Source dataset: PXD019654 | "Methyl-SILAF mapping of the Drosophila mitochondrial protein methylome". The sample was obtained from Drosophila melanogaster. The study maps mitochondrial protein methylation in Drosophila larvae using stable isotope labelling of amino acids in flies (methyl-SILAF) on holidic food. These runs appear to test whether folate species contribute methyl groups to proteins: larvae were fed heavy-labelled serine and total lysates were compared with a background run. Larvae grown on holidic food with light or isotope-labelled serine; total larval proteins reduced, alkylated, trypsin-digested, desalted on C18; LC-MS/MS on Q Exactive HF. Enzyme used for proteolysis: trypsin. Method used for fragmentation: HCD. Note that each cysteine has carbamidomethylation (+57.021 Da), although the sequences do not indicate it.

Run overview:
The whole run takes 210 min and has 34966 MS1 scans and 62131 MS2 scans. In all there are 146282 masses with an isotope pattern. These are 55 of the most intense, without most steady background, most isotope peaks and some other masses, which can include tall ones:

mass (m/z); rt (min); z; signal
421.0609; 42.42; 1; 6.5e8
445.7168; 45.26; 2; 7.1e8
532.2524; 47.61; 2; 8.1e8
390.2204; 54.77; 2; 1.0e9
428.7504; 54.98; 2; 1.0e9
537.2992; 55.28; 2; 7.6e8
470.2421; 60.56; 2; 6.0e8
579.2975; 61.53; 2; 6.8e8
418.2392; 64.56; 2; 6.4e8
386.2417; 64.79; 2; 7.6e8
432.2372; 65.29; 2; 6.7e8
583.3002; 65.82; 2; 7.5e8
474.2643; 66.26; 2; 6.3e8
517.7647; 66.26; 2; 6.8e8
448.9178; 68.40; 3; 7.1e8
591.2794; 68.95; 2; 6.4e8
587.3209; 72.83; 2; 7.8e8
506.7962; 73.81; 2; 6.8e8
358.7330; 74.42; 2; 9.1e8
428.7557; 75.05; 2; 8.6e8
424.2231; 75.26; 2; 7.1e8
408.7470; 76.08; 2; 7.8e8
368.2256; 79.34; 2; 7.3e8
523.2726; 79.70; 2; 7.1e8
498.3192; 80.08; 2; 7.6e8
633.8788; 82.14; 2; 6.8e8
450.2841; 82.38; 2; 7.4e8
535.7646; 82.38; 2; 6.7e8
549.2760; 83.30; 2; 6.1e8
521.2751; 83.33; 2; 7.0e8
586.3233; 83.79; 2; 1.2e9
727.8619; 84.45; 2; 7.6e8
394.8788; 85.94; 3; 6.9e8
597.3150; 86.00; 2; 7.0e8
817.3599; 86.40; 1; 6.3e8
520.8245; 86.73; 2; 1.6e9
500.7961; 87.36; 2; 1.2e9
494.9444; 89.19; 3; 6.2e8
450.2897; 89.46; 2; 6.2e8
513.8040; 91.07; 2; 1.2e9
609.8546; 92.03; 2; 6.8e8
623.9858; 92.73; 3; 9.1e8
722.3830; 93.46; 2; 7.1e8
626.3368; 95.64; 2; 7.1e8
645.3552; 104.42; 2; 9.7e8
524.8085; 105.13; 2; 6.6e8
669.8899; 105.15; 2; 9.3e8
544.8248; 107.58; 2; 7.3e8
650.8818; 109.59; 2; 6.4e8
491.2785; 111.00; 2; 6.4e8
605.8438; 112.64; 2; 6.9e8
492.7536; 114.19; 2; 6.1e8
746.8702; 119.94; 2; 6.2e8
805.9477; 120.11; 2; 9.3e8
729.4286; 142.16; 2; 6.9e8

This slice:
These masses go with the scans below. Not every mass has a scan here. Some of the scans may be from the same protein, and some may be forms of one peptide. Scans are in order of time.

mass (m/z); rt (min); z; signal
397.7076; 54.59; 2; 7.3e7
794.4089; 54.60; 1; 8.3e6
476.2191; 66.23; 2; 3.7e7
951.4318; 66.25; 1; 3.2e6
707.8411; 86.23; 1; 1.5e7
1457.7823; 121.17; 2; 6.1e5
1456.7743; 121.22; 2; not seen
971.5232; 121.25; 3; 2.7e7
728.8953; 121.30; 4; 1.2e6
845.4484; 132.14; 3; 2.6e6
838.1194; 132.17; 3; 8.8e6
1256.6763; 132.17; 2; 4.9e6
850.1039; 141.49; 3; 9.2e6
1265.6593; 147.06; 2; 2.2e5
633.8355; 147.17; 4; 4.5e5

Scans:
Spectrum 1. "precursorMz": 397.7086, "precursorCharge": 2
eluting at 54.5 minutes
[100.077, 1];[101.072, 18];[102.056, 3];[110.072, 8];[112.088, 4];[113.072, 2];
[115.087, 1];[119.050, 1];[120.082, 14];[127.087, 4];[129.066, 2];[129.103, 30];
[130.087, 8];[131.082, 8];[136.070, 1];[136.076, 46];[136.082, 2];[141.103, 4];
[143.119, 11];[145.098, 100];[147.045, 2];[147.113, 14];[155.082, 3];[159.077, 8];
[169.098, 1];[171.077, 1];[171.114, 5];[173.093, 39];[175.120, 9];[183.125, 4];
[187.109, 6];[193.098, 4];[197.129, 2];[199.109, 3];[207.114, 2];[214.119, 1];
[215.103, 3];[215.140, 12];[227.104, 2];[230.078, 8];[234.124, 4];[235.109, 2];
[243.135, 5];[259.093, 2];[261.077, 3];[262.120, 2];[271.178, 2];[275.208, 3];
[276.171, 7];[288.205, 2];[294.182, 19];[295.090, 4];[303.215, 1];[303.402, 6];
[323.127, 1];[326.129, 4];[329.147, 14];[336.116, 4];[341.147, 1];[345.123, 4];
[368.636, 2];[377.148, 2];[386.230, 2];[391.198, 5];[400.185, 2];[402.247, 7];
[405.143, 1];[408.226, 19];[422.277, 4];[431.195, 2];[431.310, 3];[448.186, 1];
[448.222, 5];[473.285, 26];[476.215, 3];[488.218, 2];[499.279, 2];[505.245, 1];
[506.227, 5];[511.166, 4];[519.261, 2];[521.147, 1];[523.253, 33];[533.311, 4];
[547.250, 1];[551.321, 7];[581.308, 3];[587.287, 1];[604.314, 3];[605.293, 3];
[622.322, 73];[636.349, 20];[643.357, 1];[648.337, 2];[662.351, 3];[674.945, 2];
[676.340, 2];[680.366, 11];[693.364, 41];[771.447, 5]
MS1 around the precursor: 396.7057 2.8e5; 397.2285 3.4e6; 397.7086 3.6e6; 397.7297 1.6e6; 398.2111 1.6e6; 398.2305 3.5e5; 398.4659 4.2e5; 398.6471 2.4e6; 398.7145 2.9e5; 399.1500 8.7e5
Annotation: 147.113 y1, 294.182 y2, 408.226 y3, 523.253 y4, 622.322 y5, 693.364 y6, 173.093 b2, 129.103 y1-H2O, 130.087 y1-NH3, 276.171 y2-H2O, 391.198 y3-NH3, 505.245 y4-H2O, 506.227 y4-NH3, 604.314 y5-H2O, 605.293 y5-NH3, 155.082 b2-H2O, 145.098 a2, 143.119 internal-AV-CO, 171.114 internal-AV, 187.109 internal-VD-CO, 215.103 internal-VD, 230.078 internal-DN, 234.124 internal-NF-CO, 262.120 internal-NF, 329.147 internal-VDN, 377.148 internal-DNF, 400.185 internal-AVDN, 476.215 internal-VDNF, 120.082 Imm-F
Call: TAVDNFK [very high, 99%]
From: Aminomethyltransferase (Gcst, Q5BII9)

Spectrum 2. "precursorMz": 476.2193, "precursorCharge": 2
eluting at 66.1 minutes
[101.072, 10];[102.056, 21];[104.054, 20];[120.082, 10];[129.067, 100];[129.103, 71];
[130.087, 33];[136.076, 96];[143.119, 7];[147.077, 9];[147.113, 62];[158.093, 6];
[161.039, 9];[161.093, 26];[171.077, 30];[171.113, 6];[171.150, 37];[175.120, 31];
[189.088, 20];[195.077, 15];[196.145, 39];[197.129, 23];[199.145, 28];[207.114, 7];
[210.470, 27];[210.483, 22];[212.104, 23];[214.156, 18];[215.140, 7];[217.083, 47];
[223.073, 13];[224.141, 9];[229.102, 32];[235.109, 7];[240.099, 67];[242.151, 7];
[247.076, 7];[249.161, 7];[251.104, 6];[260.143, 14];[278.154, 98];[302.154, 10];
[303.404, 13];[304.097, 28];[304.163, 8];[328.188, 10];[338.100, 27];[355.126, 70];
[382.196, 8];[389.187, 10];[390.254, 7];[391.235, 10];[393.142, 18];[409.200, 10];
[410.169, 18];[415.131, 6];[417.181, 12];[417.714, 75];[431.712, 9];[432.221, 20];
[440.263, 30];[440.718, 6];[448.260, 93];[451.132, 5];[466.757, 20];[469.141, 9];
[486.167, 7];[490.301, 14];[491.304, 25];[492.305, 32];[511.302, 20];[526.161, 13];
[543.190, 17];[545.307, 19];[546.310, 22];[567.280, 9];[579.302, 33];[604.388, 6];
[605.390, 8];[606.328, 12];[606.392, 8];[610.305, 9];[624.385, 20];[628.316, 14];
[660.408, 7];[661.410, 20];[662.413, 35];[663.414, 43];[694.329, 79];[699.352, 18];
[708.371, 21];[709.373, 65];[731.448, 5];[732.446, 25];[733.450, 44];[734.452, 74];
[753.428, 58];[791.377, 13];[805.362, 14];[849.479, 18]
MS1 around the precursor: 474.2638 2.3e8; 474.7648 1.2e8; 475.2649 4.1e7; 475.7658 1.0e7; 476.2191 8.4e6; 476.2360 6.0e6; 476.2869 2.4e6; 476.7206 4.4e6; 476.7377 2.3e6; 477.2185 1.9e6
Annotation: 147.113 y1, 278.154 y2, 391.235 y3, 448.260 y4, 579.302 y5, 694.329 y6, 129.103 y1-H2O, 130.087 y1-NH3, 260.143 y2-H2O, 805.362 y7-NH3, 240.099 b2-H2O, 355.126 b3-H2O, 486.167 b4-H2O, 543.190 b5-H2O, 102.056 a1, 302.154 internal-MGI, 304.097 internal-DMG, 417.181 internal-DMGI, 101.072 Imm-Q, 104.054 Imm-M
Call: EQDMGIMK [very high, 99%]
From: Aminomethyltransferase (Gcst, Q5BII9)
Further peaks fit a co-eluting peptide: VVEIAPAPR [z=2] - 175.120 y1, 199.145 b2, 328.188 b3, 440.263 y4, 511.302 y5, 624.385 y6, 753.428 y7

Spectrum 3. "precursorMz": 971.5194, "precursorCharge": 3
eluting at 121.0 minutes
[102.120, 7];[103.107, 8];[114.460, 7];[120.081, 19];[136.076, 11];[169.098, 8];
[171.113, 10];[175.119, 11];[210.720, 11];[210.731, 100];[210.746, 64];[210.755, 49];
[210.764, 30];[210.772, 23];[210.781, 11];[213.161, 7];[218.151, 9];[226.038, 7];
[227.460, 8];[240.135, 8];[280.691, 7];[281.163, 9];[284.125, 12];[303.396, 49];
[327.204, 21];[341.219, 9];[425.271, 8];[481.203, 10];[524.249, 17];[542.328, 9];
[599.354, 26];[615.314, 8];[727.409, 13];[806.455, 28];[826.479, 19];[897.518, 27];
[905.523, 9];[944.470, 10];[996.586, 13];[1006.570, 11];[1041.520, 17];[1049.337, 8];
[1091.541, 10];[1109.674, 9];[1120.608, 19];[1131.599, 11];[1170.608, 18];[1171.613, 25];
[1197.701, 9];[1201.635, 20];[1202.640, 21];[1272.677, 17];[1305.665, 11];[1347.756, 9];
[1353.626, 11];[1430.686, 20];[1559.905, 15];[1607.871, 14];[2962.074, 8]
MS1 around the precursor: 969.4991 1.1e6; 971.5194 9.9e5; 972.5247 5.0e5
Annotation: 218.151 y2, 542.328 y5, 599.354 y6, 727.409 y7, 826.479 y8, 897.518 y9, 996.586 y10, 1109.674 y11, 1607.871 y16, 615.314 b6, 944.470 b9, 1091.541 b10, 1305.665 b12, 284.125 internal-PAD, 120.081 Imm-F
Call: SQGKDVSIEFLTPADQSLVAVQGPQVAK [high, 90%]
From: Aminomethyltransferase (Gcst, Q5BII9)

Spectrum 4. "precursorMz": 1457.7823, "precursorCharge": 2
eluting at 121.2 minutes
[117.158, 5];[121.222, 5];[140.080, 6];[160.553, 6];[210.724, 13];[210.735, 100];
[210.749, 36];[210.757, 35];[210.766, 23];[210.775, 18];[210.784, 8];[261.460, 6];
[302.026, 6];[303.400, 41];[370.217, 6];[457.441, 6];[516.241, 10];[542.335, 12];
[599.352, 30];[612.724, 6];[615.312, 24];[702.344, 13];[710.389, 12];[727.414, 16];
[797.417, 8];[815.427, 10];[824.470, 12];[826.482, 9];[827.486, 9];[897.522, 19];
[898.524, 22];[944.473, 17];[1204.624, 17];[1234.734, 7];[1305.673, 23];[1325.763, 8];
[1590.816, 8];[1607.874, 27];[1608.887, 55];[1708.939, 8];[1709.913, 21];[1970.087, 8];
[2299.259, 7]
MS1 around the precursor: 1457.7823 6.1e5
Annotation: 542.335 y5, 599.352 y6, 727.414 y7, 826.482 y8, 897.522 y9, 1325.763 y13, 1608.887 y16, 1709.913 y17, 1970.087 y19, 2299.259 y22, 516.241 b5, 615.312 b6, 702.344 b7, 815.427 b8, 944.473 b9, 1204.624 b11, 1305.673 b12, 710.389 y7-NH3, 797.417 b8-H2O, 827.486 y8 13C, 898.524 y9 13C
Call: SQGKDVSIEFLTPADQ(deam)SLVAVQGPQVAK selected as M+1 [low, 55%]; SQGKDVSIEFLTPADQSLVAVQGPQVAK selected as M+2 [very low, 30%]
Either deamidation, or the instrument picked a heavier isotope.
From: Aminomethyltransferase (Gcst, Q5BII9)

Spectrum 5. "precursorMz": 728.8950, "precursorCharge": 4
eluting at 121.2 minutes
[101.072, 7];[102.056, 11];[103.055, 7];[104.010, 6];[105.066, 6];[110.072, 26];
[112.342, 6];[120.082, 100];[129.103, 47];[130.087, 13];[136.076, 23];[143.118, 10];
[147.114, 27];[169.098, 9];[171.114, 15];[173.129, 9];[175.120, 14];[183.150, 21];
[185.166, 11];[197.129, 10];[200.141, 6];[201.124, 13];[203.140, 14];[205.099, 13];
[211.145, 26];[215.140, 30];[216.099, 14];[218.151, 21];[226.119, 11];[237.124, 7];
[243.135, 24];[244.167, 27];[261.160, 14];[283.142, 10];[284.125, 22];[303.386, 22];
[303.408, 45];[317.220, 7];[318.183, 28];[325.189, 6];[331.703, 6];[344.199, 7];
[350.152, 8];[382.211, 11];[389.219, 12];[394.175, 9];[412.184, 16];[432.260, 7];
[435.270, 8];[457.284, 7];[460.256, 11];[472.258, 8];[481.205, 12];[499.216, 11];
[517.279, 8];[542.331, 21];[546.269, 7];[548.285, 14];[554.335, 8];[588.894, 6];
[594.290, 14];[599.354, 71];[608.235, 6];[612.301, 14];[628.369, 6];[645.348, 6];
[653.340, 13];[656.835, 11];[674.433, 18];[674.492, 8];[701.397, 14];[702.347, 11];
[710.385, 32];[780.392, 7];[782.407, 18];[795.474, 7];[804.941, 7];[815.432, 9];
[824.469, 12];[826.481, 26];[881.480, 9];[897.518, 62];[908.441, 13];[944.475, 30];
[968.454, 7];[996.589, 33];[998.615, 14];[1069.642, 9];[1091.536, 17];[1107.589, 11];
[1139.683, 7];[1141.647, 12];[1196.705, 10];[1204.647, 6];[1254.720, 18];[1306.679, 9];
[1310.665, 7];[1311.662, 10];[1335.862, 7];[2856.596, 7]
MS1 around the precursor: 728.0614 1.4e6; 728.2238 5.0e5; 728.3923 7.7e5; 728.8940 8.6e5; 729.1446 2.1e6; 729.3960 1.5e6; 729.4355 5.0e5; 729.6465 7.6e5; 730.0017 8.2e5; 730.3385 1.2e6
The same neutral mass as scan 3, in a different charge state and at about the same time. Recurring here: that scan's b9, b10, y2, y5, y6, y8, y9 and y10.
Annotation: 147.114 y1, 218.151 y2, 317.220 y3, 542.331 y5, 599.354 y6, 826.481 y8, 897.518 y9, 996.589 y10, 1196.705 y12, 216.099 b2, 702.347 b7, 815.432 b8, 944.475 b9, 1091.536 b10, 546.269 b10++, 653.340 b12++, 129.103 y1-H2O, 130.087 y1-NH3, 200.141 y2-H2O, 201.124 y2-NH3, 710.385 y7-NH3, 499.216 b5-NH3, 283.142 internal-QGP, 284.125 internal-PAD, 325.189 internal-PQV, 382.211 internal-VQGP, 412.184 internal-PADQ, 612.301 internal-PADQSL, 101.072 Imm-Q, 102.056 Imm-E, 120.082 Imm-F
Call: SQGKDVSIEFLTPADQSLVAVQGPQVAK [very high, 99%]
From: Aminomethyltransferase (Gcst, Q5BII9)

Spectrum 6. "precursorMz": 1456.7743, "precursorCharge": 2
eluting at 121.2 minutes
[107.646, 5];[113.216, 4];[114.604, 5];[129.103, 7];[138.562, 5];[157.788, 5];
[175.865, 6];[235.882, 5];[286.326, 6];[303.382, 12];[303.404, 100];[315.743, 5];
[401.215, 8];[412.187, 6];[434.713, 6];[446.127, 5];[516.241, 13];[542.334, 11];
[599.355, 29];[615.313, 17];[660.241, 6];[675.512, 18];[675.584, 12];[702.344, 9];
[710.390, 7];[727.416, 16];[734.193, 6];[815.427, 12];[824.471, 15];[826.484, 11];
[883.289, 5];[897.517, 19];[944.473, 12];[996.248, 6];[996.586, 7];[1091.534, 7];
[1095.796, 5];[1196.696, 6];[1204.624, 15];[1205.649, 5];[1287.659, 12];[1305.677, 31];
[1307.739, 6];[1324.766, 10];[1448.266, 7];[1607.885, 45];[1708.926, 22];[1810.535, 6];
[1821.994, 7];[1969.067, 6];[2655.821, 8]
The same neutral mass as scan 3, at another charge and at about the same time. Recurring here: scan 3's b12, y5, y6, y7, y8, y9, y10 and y16.
Annotation: 542.334 y5, 599.355 y6, 727.416 y7, 826.484 y8, 897.517 y9, 996.586 y10, 1196.696 y12, 1324.766 y13, 1607.885 y16, 1708.926 y17, 1821.994 y18, 1969.067 y19, 401.215 b4, 516.241 b5, 615.313 b6, 702.344 b7, 815.427 b8, 944.473 b9, 1091.534 b10, 1204.624 b11, 1305.677 b12, 129.103 y1-H2O, 710.390 y7-NH3, 1307.739 y13-NH3, 1287.659 b12-H2O, 1448.266 precursor-NH3++, 412.187 internal-PADQ
Call: SQGKDVSIEFLTPADQSLVAVQGPQVAK [very high, 99%]
From: Aminomethyltransferase (Gcst, Q5BII9)

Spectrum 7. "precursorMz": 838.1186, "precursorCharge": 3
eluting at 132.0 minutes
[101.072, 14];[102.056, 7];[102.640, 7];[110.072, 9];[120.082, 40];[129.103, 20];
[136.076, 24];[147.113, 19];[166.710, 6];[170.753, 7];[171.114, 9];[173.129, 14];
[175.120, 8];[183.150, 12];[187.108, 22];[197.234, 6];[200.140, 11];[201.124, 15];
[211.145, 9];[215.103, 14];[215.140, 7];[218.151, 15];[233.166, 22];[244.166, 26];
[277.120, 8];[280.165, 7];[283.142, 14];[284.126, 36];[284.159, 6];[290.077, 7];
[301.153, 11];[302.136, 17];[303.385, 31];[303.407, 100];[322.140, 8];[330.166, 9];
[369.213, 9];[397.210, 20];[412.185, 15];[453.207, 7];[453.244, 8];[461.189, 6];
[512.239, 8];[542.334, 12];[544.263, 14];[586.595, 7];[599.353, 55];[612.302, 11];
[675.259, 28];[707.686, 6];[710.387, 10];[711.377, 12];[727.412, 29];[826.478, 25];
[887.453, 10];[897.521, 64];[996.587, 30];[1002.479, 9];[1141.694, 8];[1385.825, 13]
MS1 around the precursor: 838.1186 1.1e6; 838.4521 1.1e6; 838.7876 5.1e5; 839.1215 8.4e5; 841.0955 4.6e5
Against scan 6, the neutral mass is about 400.20 Da lighter. The peaks in common include that scan's y5, y6, y7, y8, y9 and y10. Shifted by that mass: scan 6's b7 to 302.136 (b3 here), b9 to 544.263 (b5 here).
Annotation: 147.113 y1, 218.151 y2, 542.334 y5, 599.353 y6, 727.412 y7, 826.478 y8, 897.521 y9, 996.587 y10, 215.103 b2, 302.136 b3, 544.263 b5, 129.103 y1-H2O, 200.140 y2-H2O, 201.124 y2-NH3, 710.387 y7-NH3, 284.126 b3-H2O, 397.210 b4-H2O, 887.453 b8-H2O, 187.108 a2, 171.114 internal-VA, 215.140 internal-LT, 277.120 internal-EF, 283.142 internal-QGP, 330.166 internal-SIE, 412.185 internal-PADQ, 612.302 internal-PADQSL, 101.072 Imm-Q, 102.056 Imm-E, 120.082 Imm-F
Call: DVSIEFLTPADQSLVAVQGPQVAK [high, 90%]
From: Aminomethyltransferase (Gcst, Q5BII9)

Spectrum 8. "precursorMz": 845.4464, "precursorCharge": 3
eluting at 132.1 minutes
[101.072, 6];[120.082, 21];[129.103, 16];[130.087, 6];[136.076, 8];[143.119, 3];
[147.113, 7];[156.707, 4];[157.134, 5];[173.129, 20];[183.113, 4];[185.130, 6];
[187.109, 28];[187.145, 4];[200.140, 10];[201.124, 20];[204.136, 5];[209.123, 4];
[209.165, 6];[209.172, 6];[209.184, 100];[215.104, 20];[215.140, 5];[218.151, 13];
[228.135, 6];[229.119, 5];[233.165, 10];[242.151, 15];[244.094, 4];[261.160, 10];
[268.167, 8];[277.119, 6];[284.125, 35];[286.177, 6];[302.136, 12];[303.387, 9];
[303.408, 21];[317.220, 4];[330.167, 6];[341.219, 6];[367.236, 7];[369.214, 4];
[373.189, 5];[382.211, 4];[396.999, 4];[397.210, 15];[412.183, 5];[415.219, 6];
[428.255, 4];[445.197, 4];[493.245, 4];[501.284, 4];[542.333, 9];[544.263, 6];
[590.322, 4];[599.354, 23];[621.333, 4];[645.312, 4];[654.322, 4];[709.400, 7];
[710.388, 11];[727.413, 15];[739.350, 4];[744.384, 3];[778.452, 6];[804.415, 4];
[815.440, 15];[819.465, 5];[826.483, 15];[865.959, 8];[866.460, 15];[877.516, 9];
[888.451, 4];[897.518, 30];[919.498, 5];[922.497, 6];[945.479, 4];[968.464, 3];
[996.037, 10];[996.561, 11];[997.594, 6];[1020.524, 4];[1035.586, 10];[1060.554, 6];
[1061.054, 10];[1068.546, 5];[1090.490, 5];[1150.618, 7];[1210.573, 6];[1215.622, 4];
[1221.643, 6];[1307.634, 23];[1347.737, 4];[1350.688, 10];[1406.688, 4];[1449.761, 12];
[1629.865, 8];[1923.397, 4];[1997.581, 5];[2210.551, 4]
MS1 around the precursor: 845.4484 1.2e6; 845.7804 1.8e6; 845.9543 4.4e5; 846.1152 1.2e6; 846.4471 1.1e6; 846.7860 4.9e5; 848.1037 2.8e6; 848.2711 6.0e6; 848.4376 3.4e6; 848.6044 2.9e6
Against scan 7, this peptide measures about 21.98 Da heavier. Recurring here: scan 7's b5, y1, y2, y5, y6, y7, y8 and y9.
Annotation: 147.113 y1, 218.151 y2, 317.220 y3, 542.333 y5, 599.354 y6, 727.413 y7, 826.483 y8, 897.518 y9, 1629.865 y16, 815.440 y16++, 865.959 y17++, 922.497 y18++, 996.037 y19++, 1060.554 y20++, 215.104 b2, 302.136 b3, 415.219 b4, 544.263 b5, 804.415 b7, 1210.573 b11, 129.103 y1-H2O, 130.087 y1-NH3, 200.140 y2-H2O, 201.124 y2-NH3, 428.255 y4-NH3, 710.388 y7-NH3, 284.125 b3-H2O, 397.210 b4-H2O, 187.109 a2, 330.167 internal-SIE, 382.211 internal-VQGP, 101.072 Imm-Q, 120.082 Imm-F, 866.460 y17++ 13C, 1061.054 y20++ 13C
Call: DVSIEFLTPADQSLVAVQGPQVAK, carrying a sodium ion in place of a proton (+21.982 Da) at an undetermined site [high, 90%]
From: Aminomethyltransferase (Gcst, Q5BII9)

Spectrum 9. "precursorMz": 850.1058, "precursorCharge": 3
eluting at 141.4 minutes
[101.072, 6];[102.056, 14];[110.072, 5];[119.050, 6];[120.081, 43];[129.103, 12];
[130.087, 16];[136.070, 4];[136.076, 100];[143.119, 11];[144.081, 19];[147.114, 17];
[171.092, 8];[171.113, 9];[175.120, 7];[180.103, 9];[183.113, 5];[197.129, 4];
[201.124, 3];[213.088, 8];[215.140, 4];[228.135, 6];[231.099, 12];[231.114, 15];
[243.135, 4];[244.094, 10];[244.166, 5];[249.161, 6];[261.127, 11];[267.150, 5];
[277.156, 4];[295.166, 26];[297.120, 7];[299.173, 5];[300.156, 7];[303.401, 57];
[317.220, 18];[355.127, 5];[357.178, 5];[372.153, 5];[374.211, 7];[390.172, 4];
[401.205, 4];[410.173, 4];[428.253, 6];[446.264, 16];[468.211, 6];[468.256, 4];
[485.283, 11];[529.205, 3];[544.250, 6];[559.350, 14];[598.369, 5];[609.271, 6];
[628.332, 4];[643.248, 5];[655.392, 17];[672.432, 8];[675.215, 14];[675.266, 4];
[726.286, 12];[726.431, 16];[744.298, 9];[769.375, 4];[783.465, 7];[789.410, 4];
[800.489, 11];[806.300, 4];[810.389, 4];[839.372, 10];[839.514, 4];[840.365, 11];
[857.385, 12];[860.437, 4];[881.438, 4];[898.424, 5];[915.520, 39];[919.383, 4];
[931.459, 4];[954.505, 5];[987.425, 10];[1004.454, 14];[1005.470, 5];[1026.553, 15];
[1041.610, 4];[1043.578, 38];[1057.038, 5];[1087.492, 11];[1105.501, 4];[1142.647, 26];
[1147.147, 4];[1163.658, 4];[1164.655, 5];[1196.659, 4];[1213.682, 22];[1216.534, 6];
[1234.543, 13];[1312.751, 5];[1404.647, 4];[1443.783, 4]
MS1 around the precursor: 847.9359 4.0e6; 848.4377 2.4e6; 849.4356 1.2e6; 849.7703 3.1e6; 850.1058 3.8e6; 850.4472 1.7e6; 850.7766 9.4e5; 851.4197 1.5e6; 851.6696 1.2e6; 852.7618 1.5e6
Annotation: 175.120 y1, 485.283 y4, 598.369 y5, 655.392 y6, 726.431 y7, 839.514 y8, 1041.610 y10, 628.332 b6, 468.256 y4-NH3, 244.166 a3, 357.178 internal-LDQ, 101.072 Imm-Q, 120.081 Imm-F, 136.076 Imm-Y
Call: ASLDQLYFM(ox)SSFVTTLAGIPNVR selected as M+2 [moderate, 70%]
From: Aminomethyltransferase (Gcst, Q5BII9), if the peptide is right

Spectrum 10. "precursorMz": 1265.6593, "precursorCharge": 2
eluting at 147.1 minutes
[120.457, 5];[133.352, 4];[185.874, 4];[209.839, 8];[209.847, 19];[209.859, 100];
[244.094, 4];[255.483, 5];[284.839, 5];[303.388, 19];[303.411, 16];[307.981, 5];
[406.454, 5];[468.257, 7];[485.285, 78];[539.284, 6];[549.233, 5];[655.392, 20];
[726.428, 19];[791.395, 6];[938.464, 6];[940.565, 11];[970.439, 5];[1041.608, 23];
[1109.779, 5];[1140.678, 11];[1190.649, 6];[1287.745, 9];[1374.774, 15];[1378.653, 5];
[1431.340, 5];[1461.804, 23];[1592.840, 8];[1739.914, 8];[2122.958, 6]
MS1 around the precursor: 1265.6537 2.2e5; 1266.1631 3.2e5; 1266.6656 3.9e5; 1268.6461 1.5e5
Annotation: 485.285 y4, 655.392 y6, 726.428 y7, 940.565 y9, 1041.608 y10, 1140.678 y11, 1287.745 y12, 1374.774 y13, 1461.804 y14, 1592.840 y15, 1739.914 y16, 791.395 b7, 938.464 b8, 468.257 y4-NH3, 244.094 internal-DQ
Call: ASLDQLYFMSSFVTTLAGIPNVR [very high, 99%]
From: Aminomethyltransferase (Gcst, Q5BII9)

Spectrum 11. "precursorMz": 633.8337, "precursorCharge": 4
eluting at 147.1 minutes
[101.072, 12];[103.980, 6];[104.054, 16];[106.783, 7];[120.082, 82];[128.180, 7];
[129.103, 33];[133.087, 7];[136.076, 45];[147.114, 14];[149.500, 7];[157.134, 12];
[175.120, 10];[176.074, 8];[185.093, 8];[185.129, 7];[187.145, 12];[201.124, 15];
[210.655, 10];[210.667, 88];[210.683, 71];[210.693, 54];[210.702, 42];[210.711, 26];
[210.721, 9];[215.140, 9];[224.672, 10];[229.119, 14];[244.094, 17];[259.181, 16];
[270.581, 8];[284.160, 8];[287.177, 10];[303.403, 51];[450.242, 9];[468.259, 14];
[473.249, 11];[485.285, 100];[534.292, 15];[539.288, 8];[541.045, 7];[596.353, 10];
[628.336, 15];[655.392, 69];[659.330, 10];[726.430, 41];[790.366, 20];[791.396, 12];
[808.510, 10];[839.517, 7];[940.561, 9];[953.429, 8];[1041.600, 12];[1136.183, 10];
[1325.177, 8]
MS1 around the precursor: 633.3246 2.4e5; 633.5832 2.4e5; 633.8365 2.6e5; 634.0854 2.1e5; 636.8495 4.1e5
Annotation: 175.120 y1, 485.285 y4, 655.392 y6, 726.430 y7, 839.517 y8, 940.561 y9, 1041.600 y10, 628.336 b6, 791.396 b7, 468.259 y4-NH3, 101.072 Imm-Q, 104.054 Imm-M, 120.082 Imm-F, 136.076 Imm-Y
Call: ASLDQLYFMSSFVTTLAGIPNVR selected as M+2 [high, 90%]
From: Aminomethyltransferase (Gcst, Q5BII9)

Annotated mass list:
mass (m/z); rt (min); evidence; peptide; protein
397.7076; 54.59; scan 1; TAVDNFK; Gcst
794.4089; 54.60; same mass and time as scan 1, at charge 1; TAVDNFK; Gcst
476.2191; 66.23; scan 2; EQDMGIMK; Gcst
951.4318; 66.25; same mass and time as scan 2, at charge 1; EQDMGIMK; Gcst
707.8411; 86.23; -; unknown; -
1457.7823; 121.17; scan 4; SQGKDVSIEFLTPADQ(deam)SLVAVQGPQVAK selected as M+1 (uncertain); Gcst
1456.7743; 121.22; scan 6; SQGKDVSIEFLTPADQSLVAVQGPQVAK; Gcst
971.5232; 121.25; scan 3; SQGKDVSIEFLTPADQSLVAVQGPQVAK; Gcst
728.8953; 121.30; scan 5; SQGKDVSIEFLTPADQSLVAVQGPQVAK; Gcst
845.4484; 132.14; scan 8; DVSIEFLTPADQSLVAVQGPQVAK, carrying a sodium ion in place of a proton (+21.982 Da) at an undetermined site; Gcst
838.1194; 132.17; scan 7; DVSIEFLTPADQSLVAVQGPQVAK; Gcst
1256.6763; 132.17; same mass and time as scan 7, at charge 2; DVSIEFLTPADQSLVAVQGPQVAK; Gcst
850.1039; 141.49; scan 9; ASLDQLYFM(ox)SSFVTTLAGIPNVR selected as M+2 (uncertain); Gcst, if the peptide is right
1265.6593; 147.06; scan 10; ASLDQLYFMSSFVTTLAGIPNVR; Gcst
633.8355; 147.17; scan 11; ASLDQLYFMSSFVTTLAGIPNVR selected as M+2; Gcst

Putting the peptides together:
- Scans 1, 2, 3, 4, 5, 6, 7, 8, 10 and 11: 5 peptides of Aminomethyltransferase (Gcst, Q5BII9). These scans cover residues 147-189 and 199-221 of its 409 residues. Scan 9 may belong here too.